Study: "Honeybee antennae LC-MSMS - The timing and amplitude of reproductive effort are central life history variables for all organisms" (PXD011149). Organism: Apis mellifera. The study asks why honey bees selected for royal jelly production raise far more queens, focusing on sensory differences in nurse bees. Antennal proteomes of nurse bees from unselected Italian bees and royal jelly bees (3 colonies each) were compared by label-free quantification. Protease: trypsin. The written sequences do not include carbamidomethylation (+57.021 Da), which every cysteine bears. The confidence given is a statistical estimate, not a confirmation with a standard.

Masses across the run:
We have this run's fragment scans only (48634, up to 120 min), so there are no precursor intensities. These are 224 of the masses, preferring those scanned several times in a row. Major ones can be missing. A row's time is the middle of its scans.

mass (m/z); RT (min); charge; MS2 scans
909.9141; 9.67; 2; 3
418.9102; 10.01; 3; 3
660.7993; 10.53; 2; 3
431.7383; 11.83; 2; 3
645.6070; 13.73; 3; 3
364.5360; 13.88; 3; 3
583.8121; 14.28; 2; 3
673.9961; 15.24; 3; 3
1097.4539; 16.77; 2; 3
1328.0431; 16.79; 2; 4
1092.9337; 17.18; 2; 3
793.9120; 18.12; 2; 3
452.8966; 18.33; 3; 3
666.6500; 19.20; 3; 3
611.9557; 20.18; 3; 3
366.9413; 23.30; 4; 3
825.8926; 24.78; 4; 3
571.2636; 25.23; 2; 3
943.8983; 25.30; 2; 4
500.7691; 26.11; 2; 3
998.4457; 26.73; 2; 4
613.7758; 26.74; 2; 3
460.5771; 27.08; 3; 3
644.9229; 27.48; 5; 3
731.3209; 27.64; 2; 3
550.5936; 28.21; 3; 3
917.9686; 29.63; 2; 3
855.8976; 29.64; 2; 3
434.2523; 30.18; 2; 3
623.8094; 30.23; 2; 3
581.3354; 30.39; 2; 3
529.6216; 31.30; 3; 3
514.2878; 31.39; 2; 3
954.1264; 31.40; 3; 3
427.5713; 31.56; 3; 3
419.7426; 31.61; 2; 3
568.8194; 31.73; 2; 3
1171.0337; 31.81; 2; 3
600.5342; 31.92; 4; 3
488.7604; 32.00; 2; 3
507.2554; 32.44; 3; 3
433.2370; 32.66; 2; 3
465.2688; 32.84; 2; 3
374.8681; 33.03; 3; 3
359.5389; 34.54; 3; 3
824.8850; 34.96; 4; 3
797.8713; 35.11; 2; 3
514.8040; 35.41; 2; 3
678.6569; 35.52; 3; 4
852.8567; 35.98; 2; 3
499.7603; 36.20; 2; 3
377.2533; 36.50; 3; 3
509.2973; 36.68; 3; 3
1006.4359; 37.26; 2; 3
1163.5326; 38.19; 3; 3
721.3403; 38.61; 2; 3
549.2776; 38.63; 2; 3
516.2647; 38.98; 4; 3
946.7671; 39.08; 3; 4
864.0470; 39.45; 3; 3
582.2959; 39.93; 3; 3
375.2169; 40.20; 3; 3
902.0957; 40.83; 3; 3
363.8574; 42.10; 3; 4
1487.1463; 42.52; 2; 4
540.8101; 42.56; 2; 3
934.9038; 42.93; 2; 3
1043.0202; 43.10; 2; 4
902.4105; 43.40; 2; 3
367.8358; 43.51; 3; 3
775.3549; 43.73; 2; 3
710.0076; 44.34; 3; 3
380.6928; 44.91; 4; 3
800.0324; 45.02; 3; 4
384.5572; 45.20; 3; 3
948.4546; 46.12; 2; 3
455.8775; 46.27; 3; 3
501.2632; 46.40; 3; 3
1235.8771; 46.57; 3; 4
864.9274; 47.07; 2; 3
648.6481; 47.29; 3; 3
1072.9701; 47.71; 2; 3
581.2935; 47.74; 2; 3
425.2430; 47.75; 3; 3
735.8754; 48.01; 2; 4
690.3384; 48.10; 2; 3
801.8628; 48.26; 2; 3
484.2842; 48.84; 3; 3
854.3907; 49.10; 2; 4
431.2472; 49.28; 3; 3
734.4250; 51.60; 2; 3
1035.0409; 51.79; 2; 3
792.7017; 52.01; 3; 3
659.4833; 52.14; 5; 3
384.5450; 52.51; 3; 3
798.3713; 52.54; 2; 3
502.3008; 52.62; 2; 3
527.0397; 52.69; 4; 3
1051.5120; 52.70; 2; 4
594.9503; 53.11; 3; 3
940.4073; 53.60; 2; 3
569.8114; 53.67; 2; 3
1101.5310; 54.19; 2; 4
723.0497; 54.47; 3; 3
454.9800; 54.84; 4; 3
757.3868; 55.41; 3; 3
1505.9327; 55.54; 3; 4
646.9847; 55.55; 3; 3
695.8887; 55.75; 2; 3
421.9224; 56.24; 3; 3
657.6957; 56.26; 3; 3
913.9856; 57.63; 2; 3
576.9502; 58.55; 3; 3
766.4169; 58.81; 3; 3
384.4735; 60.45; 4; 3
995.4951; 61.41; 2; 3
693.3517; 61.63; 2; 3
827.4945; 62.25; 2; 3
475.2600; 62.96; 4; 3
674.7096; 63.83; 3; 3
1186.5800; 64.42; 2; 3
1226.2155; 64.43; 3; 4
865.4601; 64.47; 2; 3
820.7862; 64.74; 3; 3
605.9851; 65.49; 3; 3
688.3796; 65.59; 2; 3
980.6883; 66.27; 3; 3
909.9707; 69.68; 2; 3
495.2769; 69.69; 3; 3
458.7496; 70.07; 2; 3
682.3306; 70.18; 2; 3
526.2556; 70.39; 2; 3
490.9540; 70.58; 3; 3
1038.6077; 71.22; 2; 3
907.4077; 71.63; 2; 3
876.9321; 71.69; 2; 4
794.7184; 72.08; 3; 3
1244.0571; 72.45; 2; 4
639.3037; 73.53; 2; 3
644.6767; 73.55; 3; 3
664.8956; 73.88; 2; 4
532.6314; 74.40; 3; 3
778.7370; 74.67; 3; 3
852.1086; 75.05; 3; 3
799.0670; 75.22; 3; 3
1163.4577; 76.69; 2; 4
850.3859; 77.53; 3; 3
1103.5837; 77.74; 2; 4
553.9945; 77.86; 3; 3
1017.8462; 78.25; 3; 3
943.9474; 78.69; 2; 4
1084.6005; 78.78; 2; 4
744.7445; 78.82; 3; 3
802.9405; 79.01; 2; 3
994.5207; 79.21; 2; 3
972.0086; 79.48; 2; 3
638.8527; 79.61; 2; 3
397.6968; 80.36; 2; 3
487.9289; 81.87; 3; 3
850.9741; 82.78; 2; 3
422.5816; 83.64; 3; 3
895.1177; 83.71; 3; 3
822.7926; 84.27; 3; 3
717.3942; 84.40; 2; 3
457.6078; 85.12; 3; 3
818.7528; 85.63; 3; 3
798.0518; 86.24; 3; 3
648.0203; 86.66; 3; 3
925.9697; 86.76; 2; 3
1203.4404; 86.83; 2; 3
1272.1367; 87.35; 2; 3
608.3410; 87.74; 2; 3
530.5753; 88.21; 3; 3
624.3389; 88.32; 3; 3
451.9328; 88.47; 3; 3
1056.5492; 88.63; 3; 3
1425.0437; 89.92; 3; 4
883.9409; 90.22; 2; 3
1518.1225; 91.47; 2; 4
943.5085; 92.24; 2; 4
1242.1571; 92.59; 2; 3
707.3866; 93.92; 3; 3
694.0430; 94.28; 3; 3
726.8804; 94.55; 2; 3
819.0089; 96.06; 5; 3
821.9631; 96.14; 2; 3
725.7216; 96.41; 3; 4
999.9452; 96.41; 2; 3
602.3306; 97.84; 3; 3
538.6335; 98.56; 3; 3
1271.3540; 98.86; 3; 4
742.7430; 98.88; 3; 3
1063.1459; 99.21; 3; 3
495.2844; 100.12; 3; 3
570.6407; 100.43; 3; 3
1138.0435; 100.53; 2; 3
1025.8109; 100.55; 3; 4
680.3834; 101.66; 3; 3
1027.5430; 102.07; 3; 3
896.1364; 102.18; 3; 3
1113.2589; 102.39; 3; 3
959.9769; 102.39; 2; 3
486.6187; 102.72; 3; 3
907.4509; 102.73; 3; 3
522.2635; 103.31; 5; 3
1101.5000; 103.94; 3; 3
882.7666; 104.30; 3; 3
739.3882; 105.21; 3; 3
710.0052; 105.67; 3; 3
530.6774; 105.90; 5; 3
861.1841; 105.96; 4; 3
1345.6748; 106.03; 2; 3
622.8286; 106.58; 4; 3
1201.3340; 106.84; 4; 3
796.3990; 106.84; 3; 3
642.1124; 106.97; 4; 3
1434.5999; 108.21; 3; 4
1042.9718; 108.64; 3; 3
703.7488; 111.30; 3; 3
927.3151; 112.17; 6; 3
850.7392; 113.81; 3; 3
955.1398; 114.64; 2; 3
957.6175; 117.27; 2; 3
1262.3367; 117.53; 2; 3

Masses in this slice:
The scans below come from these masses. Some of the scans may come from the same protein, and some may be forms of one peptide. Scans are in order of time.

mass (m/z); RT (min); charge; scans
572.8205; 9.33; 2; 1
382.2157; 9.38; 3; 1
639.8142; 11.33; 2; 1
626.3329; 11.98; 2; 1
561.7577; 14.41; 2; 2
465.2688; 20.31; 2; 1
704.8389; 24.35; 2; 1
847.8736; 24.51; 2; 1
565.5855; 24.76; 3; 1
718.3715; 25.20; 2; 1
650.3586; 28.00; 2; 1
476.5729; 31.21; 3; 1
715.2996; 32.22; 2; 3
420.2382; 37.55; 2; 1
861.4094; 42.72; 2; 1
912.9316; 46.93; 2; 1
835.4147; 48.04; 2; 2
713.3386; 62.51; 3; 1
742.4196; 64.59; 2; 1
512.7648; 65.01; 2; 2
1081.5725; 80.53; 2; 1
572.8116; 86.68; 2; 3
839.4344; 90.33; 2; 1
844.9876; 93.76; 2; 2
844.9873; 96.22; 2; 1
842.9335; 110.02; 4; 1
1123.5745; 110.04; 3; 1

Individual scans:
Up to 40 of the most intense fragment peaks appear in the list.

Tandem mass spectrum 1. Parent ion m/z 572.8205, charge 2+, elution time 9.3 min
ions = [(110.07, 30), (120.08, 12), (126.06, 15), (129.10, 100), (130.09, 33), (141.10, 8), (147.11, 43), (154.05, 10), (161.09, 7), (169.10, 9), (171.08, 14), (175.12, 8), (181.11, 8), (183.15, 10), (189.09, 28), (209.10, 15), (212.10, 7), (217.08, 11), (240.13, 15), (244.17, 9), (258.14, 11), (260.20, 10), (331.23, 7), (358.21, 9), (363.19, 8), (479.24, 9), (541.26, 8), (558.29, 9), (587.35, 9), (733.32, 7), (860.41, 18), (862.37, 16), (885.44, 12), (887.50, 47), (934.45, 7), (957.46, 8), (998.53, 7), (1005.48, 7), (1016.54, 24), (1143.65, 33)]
What each peak is: 147.11 [y1 +K], 260.20 [y2 +L], 331.23 [y3 +A], 587.35 [y5 +QQ], 887.50 [y8 +SNV], 1016.54 [y9 +E], 258.14 [b2 +KE], 558.29 [b5 +SNV], 885.44 [b8 +QQA], 998.53 [b9 +L], 129.10 [y1-H2O], 130.09 [y1-NH3], 240.13 [b2-H2O], 541.26 [b5-NH3]
Call: KESNVQQALK (99%)

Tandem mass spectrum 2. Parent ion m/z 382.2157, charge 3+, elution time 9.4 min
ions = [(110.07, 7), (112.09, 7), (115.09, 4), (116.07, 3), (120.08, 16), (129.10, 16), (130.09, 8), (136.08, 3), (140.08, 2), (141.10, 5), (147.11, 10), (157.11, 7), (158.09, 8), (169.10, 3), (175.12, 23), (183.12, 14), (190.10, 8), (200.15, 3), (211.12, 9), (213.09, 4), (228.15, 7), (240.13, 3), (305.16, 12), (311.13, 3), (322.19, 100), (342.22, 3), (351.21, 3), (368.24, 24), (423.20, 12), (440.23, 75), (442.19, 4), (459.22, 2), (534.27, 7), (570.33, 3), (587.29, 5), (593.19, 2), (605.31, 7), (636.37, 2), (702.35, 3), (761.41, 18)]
What each peak is: 147.11 [y1 +K], 459.22 [b4], 129.10 [y1-H2O], 130.09 [y1-NH3], 570.33 [y5-NH3], 240.13 [b2-H2O], 442.19 [b4-NH3]
Call: KESNVQQALK (60%)

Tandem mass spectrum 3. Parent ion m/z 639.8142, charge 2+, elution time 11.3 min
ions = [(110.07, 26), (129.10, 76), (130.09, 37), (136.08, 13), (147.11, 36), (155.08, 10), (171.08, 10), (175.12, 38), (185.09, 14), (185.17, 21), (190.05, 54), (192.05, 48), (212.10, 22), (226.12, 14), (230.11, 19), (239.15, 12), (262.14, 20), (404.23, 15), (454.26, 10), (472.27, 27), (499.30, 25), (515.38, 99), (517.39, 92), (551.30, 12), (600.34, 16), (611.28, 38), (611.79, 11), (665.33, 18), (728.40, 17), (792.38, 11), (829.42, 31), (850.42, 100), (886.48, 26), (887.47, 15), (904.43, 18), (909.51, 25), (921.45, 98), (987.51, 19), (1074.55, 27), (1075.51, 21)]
What each peak is: 175.12 [y1 +R], 404.23 [y4 +GAT], 551.30 [y5 +F], 665.33 [y6 +N], 850.42 [y8 +GQ], 921.45 [y9 +A], 230.11 [b3 +GAT], 904.43 [y9-NH3], 212.10 [b3-H2O]
Call: GATQAGQNFGATR (99%)
Further peaks fit a co-eluting peptide: TTSTGTQTPNLR (2+), giving 499.30 [y4], 600.34 [y5], 728.40 [y6], 886.48 [y8], 1074.55 [y10]

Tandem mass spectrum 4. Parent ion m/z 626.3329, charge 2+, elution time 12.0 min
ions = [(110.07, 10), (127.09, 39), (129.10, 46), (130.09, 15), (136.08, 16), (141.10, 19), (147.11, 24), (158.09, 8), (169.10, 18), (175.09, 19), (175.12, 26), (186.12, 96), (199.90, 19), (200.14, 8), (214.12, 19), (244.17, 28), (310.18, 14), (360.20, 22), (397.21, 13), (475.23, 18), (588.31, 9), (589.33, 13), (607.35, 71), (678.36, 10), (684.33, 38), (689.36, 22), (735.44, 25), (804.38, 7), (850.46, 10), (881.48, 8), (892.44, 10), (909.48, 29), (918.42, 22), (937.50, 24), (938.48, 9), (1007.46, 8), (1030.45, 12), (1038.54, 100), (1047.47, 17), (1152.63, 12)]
What each peak is: 147.11 [y1 +K], 310.18 [y2 +Y], 397.21 [y3 +S], 607.35 [y5 +PL], 735.44 [y6 +K], 850.46 [y7 +D], 937.50 [y8 +S], 1038.54 [y9 +T], 214.12 [b2 +NV], 129.10 [y1-H2O], 130.09 [y1-NH3], 589.33 [y5-H2O], 186.12 [a2], 136.08 [immonium Y]
Call: NVTSDKPLSYK (99%)

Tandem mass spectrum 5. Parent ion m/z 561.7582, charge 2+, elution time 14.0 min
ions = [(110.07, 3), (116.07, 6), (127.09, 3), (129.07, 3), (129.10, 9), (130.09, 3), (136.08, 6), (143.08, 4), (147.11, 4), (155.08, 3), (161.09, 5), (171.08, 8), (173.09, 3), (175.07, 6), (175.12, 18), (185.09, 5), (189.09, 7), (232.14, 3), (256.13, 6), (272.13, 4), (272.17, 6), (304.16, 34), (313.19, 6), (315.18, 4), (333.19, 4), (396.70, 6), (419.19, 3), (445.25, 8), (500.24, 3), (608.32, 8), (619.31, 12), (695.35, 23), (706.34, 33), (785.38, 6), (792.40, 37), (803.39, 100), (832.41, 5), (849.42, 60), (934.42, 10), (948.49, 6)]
What each peak is: 175.12 [y1 +R], 304.16 [y2 +E], 419.19 [y3 +D], 619.31 [y5 +SI], 706.34 [y6 +S], 803.39 [y7 +P], 934.42 [y8 +M], 189.09 [b2 +ST], 785.38 [y7-H2O], 171.08 [b2-H2O], 161.09 [a2], 185.09 [internal PS], 272.13 [internal PSS], 500.24 [internal PSSID]
Call: STMPSSIDER (99%)
Further peaks fit a co-eluting peptide: SSVGPSYNVGR (2+), giving 175.07 [b2], 232.14 [y2], 445.25 [y4], 608.32 [y5], 695.35 [y6], 792.40 [y7], 849.42 [y8], 948.49 [y9]

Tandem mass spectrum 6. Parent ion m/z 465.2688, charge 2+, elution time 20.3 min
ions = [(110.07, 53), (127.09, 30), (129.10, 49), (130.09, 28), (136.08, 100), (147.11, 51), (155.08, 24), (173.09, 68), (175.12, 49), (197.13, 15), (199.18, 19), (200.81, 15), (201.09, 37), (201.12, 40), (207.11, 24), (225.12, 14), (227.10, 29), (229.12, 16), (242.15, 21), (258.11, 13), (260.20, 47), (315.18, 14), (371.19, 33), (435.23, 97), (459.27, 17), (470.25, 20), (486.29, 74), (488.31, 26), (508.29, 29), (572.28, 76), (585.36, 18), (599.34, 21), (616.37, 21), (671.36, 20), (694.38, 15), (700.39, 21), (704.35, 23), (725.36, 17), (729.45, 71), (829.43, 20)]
What each peak is: 147.11 [y1 +K], 260.20 [y2 +I], 488.31 [y4 +EV], 616.37 [y5 +Q], 729.45 [y6 +L], 201.09 [b2 +AE], 129.10 [y1-H2O], 130.09 [y1-NH3], 599.34 [y5-NH3], 173.09 [a2], 371.19 [internal ELQ]
Call: AELQEVIK (99%)

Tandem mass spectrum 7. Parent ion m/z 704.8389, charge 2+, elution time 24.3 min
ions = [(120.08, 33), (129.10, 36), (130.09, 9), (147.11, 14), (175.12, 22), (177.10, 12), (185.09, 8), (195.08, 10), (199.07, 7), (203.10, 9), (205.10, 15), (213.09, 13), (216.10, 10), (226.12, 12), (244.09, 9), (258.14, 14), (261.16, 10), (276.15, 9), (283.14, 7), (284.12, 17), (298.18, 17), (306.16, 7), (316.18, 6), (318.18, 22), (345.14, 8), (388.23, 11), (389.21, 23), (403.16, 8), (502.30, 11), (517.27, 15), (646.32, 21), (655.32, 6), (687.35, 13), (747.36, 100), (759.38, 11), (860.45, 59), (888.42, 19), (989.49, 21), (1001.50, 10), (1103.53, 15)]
What each peak is: 175.12 [y1 +R], 388.23 [y3 +NV], 517.27 [y4 +E], 646.32 [y5 +E], 747.36 [y6 +T], 860.45 [y7 +I], 989.49 [y8 +E], 1103.53 [y9 +N], 205.10 [b2 +FG], 403.16 [b4-NH3], 177.10 [a2], 216.10 [internal TN], 244.09 [internal NE], 345.14 [internal TNE], 120.08 [immonium F]
Call: FGTNEITEENVR (99%)

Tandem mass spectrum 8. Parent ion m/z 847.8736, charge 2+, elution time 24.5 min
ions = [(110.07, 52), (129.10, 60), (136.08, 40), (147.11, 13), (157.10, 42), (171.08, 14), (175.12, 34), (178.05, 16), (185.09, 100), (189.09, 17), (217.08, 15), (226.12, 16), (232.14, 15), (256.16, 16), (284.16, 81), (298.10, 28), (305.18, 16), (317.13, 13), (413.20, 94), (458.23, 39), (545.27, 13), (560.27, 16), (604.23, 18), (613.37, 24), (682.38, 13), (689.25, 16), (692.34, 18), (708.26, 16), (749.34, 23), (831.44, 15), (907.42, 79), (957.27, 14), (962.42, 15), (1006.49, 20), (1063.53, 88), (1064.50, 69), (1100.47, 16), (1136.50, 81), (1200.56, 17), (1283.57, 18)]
What each peak is: 175.12 [y1 +R], 232.14 [y2 +G], 458.23 [y4 +PE], 545.27 [y5 +S], 692.34 [y6 +F], 907.42 [y8 +NT], 1006.49 [y9 +V], 1063.53 [y10 +G], 1200.56 [y11 +H], 217.08 [b2 +SE], 689.25 [b6], 189.09 [a2], 110.07 [immonium H], 136.08 [immonium Y]
Call: SEYDHGVNTFSPEGR (99%)

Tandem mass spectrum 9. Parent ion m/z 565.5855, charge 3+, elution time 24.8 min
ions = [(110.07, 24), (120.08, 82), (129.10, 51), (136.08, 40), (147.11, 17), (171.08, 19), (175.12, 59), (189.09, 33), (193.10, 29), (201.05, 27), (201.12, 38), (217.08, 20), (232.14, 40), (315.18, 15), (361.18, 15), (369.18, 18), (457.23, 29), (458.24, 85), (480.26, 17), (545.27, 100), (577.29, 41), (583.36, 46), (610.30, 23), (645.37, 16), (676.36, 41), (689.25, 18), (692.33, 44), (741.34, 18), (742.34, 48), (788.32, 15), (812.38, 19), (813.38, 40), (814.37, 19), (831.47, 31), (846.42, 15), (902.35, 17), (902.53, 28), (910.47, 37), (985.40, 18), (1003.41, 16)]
Same neutral mass as scan 8, in a different charge state and at about the same time. The peaks in common include that scan's b2, b6, y1, y2, y4, y5 and y6.
What each peak is: 175.12 [y1 +R], 232.14 [y2 +G], 361.18 [y3 +E], 458.24 [y4 +P], 545.27 [y5 +S], 692.33 [y6 +F], 217.08 [b2 +SE], 689.25 [b6], 788.32 [b7 +V], 1003.41 [b9 +NT], 985.40 [b9-H2O], 189.09 [a2], 110.07 [immonium H], 120.08 [immonium F], 136.08 [immonium Y]
Call: SEYDHGVNTFSPEGR (99%)

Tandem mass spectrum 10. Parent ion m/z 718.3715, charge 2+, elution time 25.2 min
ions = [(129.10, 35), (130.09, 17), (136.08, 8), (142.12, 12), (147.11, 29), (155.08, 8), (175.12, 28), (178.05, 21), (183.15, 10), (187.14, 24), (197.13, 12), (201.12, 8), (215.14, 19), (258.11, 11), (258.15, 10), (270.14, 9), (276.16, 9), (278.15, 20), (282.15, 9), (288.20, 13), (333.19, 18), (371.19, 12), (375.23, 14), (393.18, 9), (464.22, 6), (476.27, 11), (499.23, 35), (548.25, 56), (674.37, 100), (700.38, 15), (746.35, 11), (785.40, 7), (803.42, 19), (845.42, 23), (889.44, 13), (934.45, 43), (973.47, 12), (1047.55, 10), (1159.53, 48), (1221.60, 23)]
What each peak is: 147.11 [y1 +K], 276.16 [y2 +E], 375.23 [y3 +V], 476.27 [y4 +T], 674.37 [y6 +PT], 803.42 [y7 +E], 934.45 [y8 +M], 1047.55 [y9 +L], 1221.60 [y11 +SS], 215.14 [b2 +IT], 129.10 [y1-H2O], 130.09 [y1-NH3], 258.15 [y2-H2O], 785.40 [y7-H2O], 197.13 [b2-H2O], 371.19 [b4-H2O], 187.14 [a2], 201.12 [internal SL]
Call: ITSSLMEPTTVEK (99%)

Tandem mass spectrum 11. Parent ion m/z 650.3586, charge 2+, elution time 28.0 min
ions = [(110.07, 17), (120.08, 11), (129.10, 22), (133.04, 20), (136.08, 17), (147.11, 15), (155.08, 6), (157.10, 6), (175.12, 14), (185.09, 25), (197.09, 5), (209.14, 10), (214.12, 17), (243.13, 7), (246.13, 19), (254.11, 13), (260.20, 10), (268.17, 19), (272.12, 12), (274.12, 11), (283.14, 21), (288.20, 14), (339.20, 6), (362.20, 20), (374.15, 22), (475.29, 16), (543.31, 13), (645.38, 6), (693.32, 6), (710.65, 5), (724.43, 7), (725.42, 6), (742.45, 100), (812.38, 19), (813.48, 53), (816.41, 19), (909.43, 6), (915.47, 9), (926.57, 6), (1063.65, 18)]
What each peak is: 147.11 [y1 +K], 362.20 [y3 +NT], 475.29 [y4 +I], 645.38 [y6 +GI], 742.45 [y7 +P], 813.48 [y8 +A], 926.57 [y9 +I], 214.12 [b2 +VN], 374.15 [b3 +C], 129.10 [y1-H2O], 724.43 [y7-H2O], 725.42 [y7-NH3], 197.09 [b2-NH3], 155.08 [internal PG], 246.13 [internal CI-CO], 268.17 [internal PGI], 274.12 [internal CI], 339.20 [internal IAPG], 133.04 [immonium C(cam)]
Call: VNCIAPGIINTK (99%)

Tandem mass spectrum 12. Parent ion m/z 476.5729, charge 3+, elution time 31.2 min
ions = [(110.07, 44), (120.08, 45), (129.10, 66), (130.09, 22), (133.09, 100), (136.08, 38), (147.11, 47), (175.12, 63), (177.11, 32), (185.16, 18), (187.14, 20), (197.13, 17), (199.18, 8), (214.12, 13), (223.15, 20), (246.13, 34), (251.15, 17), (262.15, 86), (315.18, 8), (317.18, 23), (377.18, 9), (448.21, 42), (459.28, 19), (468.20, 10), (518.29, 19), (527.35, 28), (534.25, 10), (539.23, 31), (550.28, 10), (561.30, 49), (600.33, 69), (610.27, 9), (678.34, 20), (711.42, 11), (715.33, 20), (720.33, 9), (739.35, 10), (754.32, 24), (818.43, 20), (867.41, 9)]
What each peak is: 175.12 [y1 +R], 262.15 [y2 +S], 377.18 [y3 +D], 448.21 [y4 +A], 561.30 [y5 +I], 818.43 [y8 +SGL], 251.15 [b2 +HI], 468.20 [b4 +GC], 539.23 [b5 +A], 610.27 [b6 +A], 754.32 [b8 +SG], 867.41 [b9 +L], 223.15 [a2], 110.07 [immonium H]
Call: HIGCAASGLIADSR (99%)

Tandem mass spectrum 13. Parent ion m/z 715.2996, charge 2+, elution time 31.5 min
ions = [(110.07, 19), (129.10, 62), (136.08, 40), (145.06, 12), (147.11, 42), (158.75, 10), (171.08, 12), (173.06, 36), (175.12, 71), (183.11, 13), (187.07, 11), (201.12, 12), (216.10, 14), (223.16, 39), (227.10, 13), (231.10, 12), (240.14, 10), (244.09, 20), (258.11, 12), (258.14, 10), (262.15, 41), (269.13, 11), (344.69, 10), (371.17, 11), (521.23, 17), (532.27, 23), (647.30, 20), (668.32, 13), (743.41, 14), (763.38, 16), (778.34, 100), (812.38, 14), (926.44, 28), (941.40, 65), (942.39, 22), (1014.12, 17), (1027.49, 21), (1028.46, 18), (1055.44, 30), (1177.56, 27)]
What each peak is: 175.12 [y1 +R], 532.27 [y4 +DIE], 647.30 [y5 +D], 778.34 [y6 +M], 941.40 [y7 +Y], 1055.44 [y8 +N], 145.06 [b2 +GS], 136.08 [immonium Y]
Call: GSTENYMDDIER (99%)

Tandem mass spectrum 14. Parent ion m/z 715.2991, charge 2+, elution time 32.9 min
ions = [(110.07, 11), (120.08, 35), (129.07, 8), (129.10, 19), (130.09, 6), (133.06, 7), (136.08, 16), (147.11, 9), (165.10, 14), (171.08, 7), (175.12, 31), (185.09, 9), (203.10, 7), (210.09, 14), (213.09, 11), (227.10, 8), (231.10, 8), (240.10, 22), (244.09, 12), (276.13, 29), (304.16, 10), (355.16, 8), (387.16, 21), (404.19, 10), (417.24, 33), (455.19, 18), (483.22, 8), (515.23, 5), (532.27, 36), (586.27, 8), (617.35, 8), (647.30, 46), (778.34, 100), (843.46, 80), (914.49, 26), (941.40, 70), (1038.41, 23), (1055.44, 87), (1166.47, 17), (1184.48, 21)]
Same precursor as scan 13. The peaks in common include scan 13's y1, y4, y5, y6, y7 and y8.
What each peak is: 175.12 [y1 +R], 304.16 [y2 +E], 417.24 [y3 +I], 532.27 [y4 +D], 647.30 [y5 +D], 778.34 [y6 +M], 941.40 [y7 +Y], 1055.44 [y8 +N], 1184.48 [y9 +E], 1038.41 [y8-NH3], 1166.47 [y9-H2O], 203.10 [internal TE-CO], 213.09 [internal TE-H2O], 231.10 [internal TE], 244.09 [internal EN], 136.08 [immonium Y]
Call: GSTENYMDDIER (99%)

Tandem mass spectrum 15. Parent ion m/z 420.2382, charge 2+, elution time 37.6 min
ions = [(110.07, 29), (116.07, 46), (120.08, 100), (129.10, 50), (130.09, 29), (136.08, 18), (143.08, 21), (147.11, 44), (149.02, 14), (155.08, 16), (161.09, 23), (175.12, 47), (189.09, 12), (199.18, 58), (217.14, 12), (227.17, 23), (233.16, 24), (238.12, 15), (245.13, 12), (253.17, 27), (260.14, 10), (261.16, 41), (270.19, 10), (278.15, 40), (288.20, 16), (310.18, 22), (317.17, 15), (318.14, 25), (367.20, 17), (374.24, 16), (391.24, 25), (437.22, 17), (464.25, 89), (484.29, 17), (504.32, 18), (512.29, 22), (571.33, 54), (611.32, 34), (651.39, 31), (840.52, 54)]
What each peak is: 147.11 [y1 +K], 278.15 [y2 +M], 391.24 [y3 +L], 504.32 [y4 +L], 651.39 [y5 +F], 189.09 [b2 +ST], 129.10 [y1-H2O], 130.09 [y1-NH3], 260.14 [y2-H2O], 318.14 [b3-H2O], 161.09 [a2], 120.08 [immonium F]
Call: STFLLMK (99%)
Further peaks fit a co-eluting peptide: LLFPGYK (2+), giving 227.17 [b2], 310.18 [y2], 367.20 [y3], 374.24 [b3], 464.25 [y4], 611.32 [y5]

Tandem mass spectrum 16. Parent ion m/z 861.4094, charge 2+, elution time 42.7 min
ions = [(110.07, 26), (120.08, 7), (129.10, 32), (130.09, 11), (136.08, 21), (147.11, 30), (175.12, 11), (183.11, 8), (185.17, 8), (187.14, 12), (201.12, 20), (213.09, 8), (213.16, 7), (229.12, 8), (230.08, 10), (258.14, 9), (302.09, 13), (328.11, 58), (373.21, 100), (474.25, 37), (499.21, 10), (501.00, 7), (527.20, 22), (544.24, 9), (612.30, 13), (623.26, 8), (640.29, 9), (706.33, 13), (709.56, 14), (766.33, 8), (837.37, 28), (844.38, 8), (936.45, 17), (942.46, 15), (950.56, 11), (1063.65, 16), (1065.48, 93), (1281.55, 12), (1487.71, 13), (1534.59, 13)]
What each peak is: 147.11 [y1 +K], 373.21 [y3 +PE], 474.25 [y4 +T], 706.33 [y6 +TM], 837.37 [y7 +M], 936.45 [y8 +V], 1065.48 [y9 +E], 201.12 [b2 +LS], 544.24 [b5 +DNN], 129.10 [y1-H2O], 130.09 [y1-NH3], 258.14 [y2-H2O], 183.11 [b2-H2O], 527.20 [b5-NH3], 640.29 [b6-NH3], 229.12 [internal EV], 230.08 [internal DN]
Call: LSDNNIEVMTMTPEK (99%)

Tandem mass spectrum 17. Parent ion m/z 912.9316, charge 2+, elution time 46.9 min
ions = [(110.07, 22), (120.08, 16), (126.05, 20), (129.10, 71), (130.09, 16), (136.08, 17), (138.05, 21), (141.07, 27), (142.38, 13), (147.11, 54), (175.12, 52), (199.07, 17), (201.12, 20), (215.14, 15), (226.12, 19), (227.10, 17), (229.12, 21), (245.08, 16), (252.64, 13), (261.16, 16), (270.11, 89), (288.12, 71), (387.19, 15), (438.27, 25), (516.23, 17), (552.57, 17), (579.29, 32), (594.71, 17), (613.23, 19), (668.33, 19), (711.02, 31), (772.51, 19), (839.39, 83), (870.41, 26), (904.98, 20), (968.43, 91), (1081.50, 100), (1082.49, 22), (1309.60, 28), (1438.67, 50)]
What each peak is: 147.11 [y1 +K], 438.27 [y3 +KY], 668.33 [y5 +DD], 839.39 [y7 +GN], 968.43 [y8 +E], 1081.50 [y9 +I], 1438.67 [y12 +EDI], 288.12 [b3 +ASE], 387.19 [b4 +V], 516.23 [b5 +E], 129.10 [y1-H2O], 130.09 [y1-NH3], 141.07 [b2-H2O], 270.11 [b3-H2O], 201.12 [internal EV-CO], 229.12 [internal EV], 245.08 [internal ED], 136.08 [immonium Y]
Call: ASEVEDIIEGNDDKYK (99%)

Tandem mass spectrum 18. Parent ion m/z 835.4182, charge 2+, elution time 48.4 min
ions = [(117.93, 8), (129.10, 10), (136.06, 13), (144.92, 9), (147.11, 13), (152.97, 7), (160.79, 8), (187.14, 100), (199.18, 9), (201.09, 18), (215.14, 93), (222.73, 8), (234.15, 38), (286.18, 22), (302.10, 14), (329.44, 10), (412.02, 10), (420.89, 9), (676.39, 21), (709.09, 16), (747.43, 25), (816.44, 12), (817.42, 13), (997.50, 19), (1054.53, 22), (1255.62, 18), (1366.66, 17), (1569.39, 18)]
What each peak is: 147.11 [y1 +K], 234.15 [y2 +S], 676.39 [y6], 747.43 [y7 +A], 1054.53 [y10 +GSY], 1255.62 [y12 +NS], 215.14 [b2 +TL], 286.18 [b3 +A], 129.10 [y1-H2O], 1366.66 [y13-H2O], 187.14 [a2], 201.09 [internal AE]
Call: TLAENSGSYASELLSK (99%)

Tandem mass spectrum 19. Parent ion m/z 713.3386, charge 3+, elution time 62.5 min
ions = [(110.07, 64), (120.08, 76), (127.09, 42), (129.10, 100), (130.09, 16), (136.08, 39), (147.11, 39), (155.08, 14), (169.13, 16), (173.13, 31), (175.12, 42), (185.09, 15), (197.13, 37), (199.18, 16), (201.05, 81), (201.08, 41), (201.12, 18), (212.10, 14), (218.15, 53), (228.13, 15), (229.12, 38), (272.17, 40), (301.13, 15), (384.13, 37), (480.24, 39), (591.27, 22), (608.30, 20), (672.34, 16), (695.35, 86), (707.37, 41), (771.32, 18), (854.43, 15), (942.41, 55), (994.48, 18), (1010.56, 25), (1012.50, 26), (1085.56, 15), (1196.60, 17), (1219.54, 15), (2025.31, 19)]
What each peak is: 147.11 [y1 +K], 218.15 [y2 +A], 480.24 [y4 +FD], 608.30 [y5 +Q], 707.37 [y6 +V], 854.43 [y7 +F], 1012.50 [y9 +GT], 1196.60 [y11 +PS], 155.08 [b2 +GP], 942.41 [b8], 129.10 [y1-H2O], 130.09 [y1-NH3], 201.12 [y2-NH3], 591.27 [y5-NH3], 127.09 [a2], 185.09 [internal PS], 228.13 [internal VQ], 301.13 [internal YH], 384.13 [internal HMD], 110.07 [immonium H], 120.08 [immonium F], 136.08 [immonium Y]
Call: GPQLYHMDPSGTFVQFDAK (99%)

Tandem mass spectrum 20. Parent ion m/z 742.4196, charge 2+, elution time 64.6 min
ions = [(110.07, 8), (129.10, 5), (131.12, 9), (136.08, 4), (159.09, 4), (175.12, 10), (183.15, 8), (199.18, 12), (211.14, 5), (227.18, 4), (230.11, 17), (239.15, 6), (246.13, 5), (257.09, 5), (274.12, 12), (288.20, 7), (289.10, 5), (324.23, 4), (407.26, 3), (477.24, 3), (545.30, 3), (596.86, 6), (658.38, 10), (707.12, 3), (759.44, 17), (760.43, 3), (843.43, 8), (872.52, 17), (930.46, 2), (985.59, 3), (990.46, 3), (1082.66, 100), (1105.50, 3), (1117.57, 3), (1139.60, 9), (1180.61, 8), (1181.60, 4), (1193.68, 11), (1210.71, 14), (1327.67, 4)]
What each peak is: 175.12 [y1 +R], 288.20 [y2 +I], 545.30 [y4 +QE], 658.38 [y5 +L], 759.44 [y6 +T], 872.52 [y7 +L], 985.59 [y8 +L], 1082.66 [y9 +P], 1210.71 [y10 +Q], 274.12 [b2 +LC], 1193.68 [y10-NH3], 596.86 [y10-H2O++], 246.13 [a2], 183.15 [internal PL-CO], 199.18 [internal LL-CO], 211.14 [internal PL], 227.18 [internal LL], 289.10 [internal CQ], 324.23 [internal PLL]
Call: LCQPLLTLQEIR (99%)

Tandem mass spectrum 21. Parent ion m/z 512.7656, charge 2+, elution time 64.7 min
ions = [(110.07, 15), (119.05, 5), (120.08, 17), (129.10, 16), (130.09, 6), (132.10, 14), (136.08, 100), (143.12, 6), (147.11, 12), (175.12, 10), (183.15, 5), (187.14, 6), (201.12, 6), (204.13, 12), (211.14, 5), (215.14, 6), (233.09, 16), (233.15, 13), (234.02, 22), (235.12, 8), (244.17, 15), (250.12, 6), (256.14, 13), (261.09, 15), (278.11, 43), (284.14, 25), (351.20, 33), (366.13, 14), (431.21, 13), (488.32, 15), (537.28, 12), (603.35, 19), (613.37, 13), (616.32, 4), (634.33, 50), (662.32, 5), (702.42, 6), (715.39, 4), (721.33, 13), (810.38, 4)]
What each peak is: 147.11 [y1 +K], 204.13 [y2 +G], 351.20 [y3 +F], 537.28 [y4 +W], 634.33 [y5 +P], 278.11 [b2 +YN], 129.10 [y1-H2O], 130.09 [y1-NH3], 261.09 [b2-NH3], 250.12 [a2], 183.15 [internal IP-CO], 211.14 [internal IP], 256.14 [internal PW-CO], 284.14 [internal PW], 431.21 [internal PWF], 120.08 [immonium F], 136.08 [immonium Y]
Call: YNIPWFGK (99%)

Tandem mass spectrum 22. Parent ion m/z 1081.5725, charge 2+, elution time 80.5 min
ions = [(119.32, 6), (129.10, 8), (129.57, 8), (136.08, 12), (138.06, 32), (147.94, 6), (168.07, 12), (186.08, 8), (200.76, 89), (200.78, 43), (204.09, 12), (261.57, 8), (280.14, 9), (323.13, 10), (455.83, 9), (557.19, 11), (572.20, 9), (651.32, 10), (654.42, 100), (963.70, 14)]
What each peak is: 654.42 [y6], 557.19 [b4], 129.10 [y1-H2O], 136.08 [immonium Y]
Call: YYDDLANTAGITPLPPVLTK (60%)

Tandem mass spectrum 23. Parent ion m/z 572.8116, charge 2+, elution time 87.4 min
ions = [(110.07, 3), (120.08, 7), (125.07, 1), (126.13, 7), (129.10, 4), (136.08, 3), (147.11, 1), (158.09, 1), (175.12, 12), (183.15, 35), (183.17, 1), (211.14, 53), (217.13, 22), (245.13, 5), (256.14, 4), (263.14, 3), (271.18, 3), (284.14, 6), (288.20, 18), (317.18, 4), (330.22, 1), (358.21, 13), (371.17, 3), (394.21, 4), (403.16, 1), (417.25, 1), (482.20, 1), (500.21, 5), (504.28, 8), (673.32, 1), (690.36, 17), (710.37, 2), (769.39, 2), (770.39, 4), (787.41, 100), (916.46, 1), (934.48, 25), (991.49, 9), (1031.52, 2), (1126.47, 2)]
What each peak is: -
Call: unidentified

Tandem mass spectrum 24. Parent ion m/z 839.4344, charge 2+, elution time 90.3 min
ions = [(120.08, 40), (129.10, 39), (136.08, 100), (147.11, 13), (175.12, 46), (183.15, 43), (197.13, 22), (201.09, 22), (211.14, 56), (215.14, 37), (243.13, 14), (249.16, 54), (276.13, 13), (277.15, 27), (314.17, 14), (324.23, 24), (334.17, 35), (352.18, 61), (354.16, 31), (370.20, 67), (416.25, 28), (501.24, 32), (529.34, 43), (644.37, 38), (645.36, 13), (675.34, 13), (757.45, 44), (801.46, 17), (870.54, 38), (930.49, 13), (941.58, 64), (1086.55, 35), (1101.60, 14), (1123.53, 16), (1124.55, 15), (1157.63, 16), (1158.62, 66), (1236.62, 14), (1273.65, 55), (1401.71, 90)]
What each peak is: 175.12 [y1 +R], 416.25 [y3 +LQ], 529.34 [y4 +L], 644.37 [y5 +D], 757.45 [y6 +I], 870.54 [y7 +L], 941.58 [y8 +A], 1101.60 [y9 +C], 1158.62 [y10 +G], 1273.65 [y11 +D], 1401.71 [y13 +GA], 277.15 [b2 +LY], 334.17 [b3 +G], 249.16 [a2], 136.08 [immonium Y]
Call: LYGADGCALIDLLQR (99%)

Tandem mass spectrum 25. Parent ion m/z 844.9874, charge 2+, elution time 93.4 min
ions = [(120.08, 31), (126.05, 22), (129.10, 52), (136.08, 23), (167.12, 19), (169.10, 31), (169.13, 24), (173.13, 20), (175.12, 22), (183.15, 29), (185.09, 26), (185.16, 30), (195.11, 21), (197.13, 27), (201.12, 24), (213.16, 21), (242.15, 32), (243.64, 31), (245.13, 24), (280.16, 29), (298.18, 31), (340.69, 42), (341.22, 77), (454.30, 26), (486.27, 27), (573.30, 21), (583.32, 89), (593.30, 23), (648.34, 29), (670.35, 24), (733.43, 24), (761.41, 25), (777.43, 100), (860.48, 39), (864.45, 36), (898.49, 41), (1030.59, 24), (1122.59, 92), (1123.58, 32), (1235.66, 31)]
What each peak is: 1122.59 [y9], 1235.66 [y10 +L], 213.16 [b2 +VL], 341.22 [b3 +Q], 454.30 [b4 +I], 129.10 [y1-H2O], 185.16 [a2], 136.08 [immonium Y]
Call: VLQILPTLVCYEIK (90%)

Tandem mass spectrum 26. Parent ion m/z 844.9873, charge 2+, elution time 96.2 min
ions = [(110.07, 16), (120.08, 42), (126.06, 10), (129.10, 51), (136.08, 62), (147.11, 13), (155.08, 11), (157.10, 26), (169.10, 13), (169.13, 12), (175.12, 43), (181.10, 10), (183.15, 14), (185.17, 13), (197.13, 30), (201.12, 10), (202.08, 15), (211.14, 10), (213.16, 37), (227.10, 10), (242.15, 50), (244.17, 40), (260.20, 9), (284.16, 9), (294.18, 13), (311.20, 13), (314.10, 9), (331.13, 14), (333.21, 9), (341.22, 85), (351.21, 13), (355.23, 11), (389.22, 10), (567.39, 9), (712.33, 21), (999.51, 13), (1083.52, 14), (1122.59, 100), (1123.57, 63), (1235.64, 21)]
The same precursor as scan 25, but 3 min later. Recurring here: scan 25's b2, b3 and y9.
What each peak is: 147.11 [y1 +K], 260.20 [y2 +I], 712.33 [y5 +CYE], 1122.59 [y9], 213.16 [b2 +VL], 341.22 [b3 +Q], 567.39 [b5 +IL], 129.10 [y1-H2O], 185.17 [a2], 355.23 [internal LQI], 136.08 [immonium Y]
Call: VLQILPTLVCYEIK (90%)

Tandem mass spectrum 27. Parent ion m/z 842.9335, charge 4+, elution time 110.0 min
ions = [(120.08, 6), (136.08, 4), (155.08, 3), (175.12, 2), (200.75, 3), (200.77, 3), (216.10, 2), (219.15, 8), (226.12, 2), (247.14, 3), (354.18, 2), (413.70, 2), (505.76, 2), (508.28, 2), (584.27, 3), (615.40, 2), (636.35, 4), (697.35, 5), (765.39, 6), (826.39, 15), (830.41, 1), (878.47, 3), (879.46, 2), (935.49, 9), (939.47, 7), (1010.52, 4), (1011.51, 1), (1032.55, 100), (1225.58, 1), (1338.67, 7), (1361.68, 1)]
What each peak is: 175.12 [y1 +R], 636.35 [y5], 765.39 [y6 +E], 878.47 [y7 +L], 935.49 [y8 +G], 1032.55 [y9 +P], 247.14 [b2 +FV], 830.41 [b9], 219.15 [a2], 155.08 [internal PG], 216.10 [internal SQ], 226.12 [internal PGA], 354.18 [internal PGAGA], 120.08 [immonium F], 136.08 [immonium Y]
Call: FVPGAGATEIELASQLSTYADTLPGLEQYAVR isolated at M+1 (90%)

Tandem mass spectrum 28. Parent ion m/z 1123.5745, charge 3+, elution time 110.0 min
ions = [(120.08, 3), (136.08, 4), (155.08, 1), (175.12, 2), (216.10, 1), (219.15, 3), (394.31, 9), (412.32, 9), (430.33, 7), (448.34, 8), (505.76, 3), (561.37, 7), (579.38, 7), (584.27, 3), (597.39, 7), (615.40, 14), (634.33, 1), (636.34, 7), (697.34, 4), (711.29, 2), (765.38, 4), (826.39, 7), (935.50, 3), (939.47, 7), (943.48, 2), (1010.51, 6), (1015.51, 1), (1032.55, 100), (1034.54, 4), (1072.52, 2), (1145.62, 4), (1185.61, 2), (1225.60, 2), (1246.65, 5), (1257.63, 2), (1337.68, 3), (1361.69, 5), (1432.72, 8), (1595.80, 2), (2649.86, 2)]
What each peak is: 175.12 [y1 +R], 636.34 [y5], 765.38 [y6 +E], 935.50 [y8 +GL], 1032.55 [y9 +P], 1145.62 [y10 +L], 1246.65 [y11 +T], 1361.69 [y12 +D], 1432.72 [y13 +A], 1595.80 [y14 +Y], 943.48 [b10], 1072.52 [b11 +E], 1185.61 [b12 +L], 1015.51 [y9-NH3], 219.15 [a2], 155.08 [internal PG], 216.10 [internal SQ], 120.08 [immonium F], 136.08 [immonium Y]
Call: FVPGAGATEIELASQLSTYADTLPGLEQYAVR isolated at M+1 (90%)

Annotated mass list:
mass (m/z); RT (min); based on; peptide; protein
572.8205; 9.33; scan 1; KESNVQQALK; Dehydrogenase/reductase SDR family member 4 (A0A7M7MPR1)
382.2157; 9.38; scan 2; KESNVQQALK (uncertain); Dehydrogenase/reductase SDR family member 4 (A0A7M7MPR1), if the peptide is right
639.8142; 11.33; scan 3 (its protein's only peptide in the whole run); GATQAGQNFGATR; Transgelin (A0A7M7MUS3) (rests on one peptide)
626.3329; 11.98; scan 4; NVTSDKPLSYK; Motile sperm domain-containing protein 2 (A0A7M7TEZ2)
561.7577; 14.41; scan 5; STMPSSIDER; Nicotinate phosphoribosyltransferase (A0A7M7GAK0)
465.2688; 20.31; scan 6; AELQEVIK; Proteasome subunit alpha type (A0A7M7ILI3)
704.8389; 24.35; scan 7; FGTNEITEENVR; Motile sperm domain-containing protein 2 (A0A7M7TEZ2)
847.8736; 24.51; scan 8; SEYDHGVNTFSPEGR; Proteasome subunit alpha type (A0A7M7ILI3)
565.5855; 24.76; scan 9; SEYDHGVNTFSPEGR; Proteasome subunit alpha type (A0A7M7ILI3)
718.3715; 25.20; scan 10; ITSSLMEPTTVEK; Proteasome subunit alpha type (A0A7M7ILI3)
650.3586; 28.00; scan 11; VNCIAPGIINTK; Dehydrogenase/reductase SDR family member 4 (A0A7M7MPR1)
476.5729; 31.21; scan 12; HIGCAASGLIADSR; Proteasome subunit alpha type (A0A7M7ILI3)
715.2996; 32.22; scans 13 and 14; GSTENYMDDIER; T-complex protein 1 subunit theta (A0A7M7RAP2)
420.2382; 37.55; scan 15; STFLLMK; Dehydrogenase/reductase SDR family member 4 (A0A7M7MPR1)
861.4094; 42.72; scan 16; LSDNNIEVMTMTPEK; Proteasome subunit alpha type (A0A7M7ILI3)
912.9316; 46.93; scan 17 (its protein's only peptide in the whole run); ASEVEDIIEGNDDKYK; SWI/SNF-related matrix-associated actin-dependent regulator of chromatin subfamily B member 1 (A0A7M7R703) (rests on one peptide)
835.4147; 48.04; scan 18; TLAENSGSYASELLSK; T-complex protein 1 subunit theta (A0A7M7RAP2)
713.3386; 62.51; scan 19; GPQLYHMDPSGTFVQFDAK; Proteasome subunit alpha type (A0A7M7ILI3)
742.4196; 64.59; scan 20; LCQPLLTLQEIR; Nicotinate phosphoribosyltransferase (A0A7M7GAK0)
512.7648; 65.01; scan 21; YNIPWFGK; Nicotinate phosphoribosyltransferase (A0A7M7GAK0)
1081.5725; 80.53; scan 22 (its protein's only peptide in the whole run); YYDDLANTAGITPLPPVLTK (uncertain); Flavin-containing monooxygenase (A0A7M7H038), if the peptide is right (rests on one peptide)
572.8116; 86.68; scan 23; unlabelled; -
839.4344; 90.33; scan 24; LYGADGCALIDLLQR; Nicotinate phosphoribosyltransferase (A0A7M7GAK0)
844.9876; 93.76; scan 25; VLQILPTLVCYEIK; T-complex protein 1 subunit theta (A0A7M7RAP2)
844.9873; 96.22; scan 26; VLQILPTLVCYEIK; T-complex protein 1 subunit theta (A0A7M7RAP2)
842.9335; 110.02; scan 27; FVPGAGATEIELASQLSTYADTLPGLEQYAVR isolated at M+1; T-complex protein 1 subunit theta (A0A7M7RAP2)
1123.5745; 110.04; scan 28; FVPGAGATEIELASQLSTYADTLPGLEQYAVR isolated at M+1; T-complex protein 1 subunit theta (A0A7M7RAP2)

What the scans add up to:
- Scans 1, 11 and 15: 3 peptides of Dehydrogenase/reductase SDR family member 4 (LOC100577607, A0A7M7MPR1). These scans cover residues 63-72, 142-148 and 205-216 of its 275 residues. Scan 2 may belong here too.
- Scans 4 and 7: 2 peptides of Motile sperm domain-containing protein 2 (409739, A0A7M7TEZ2). These scans cover residues 72-83 and 309-319 of its 493 residues.
- Scans 5, 20, 21 and 24: 4 peptides of Nicotinate phosphoribosyltransferase (550885, A0A7M7GAK0). These scans cover residues 88-97, 409-416, 493-507 and 551-562 of its 611 residues.
- Scans 6, 8, 9, 10, 12, 16 and 19: 6 peptides of Proteasome subunit alpha type (551956, A0A7M7ILI3). These scans cover residues 6-20, 54-66, 73-86, 150-168, 210-224 and 232-239 of its 242 residues.
- Scans 13, 14, 18, 25, 26, 27 and 28: 4 peptides of T-complex protein 1 subunit theta (551436, A0A7M7RAP2). These scans cover residues 139-152, 379-390, 408-439 and 451-466 of its 544 residues.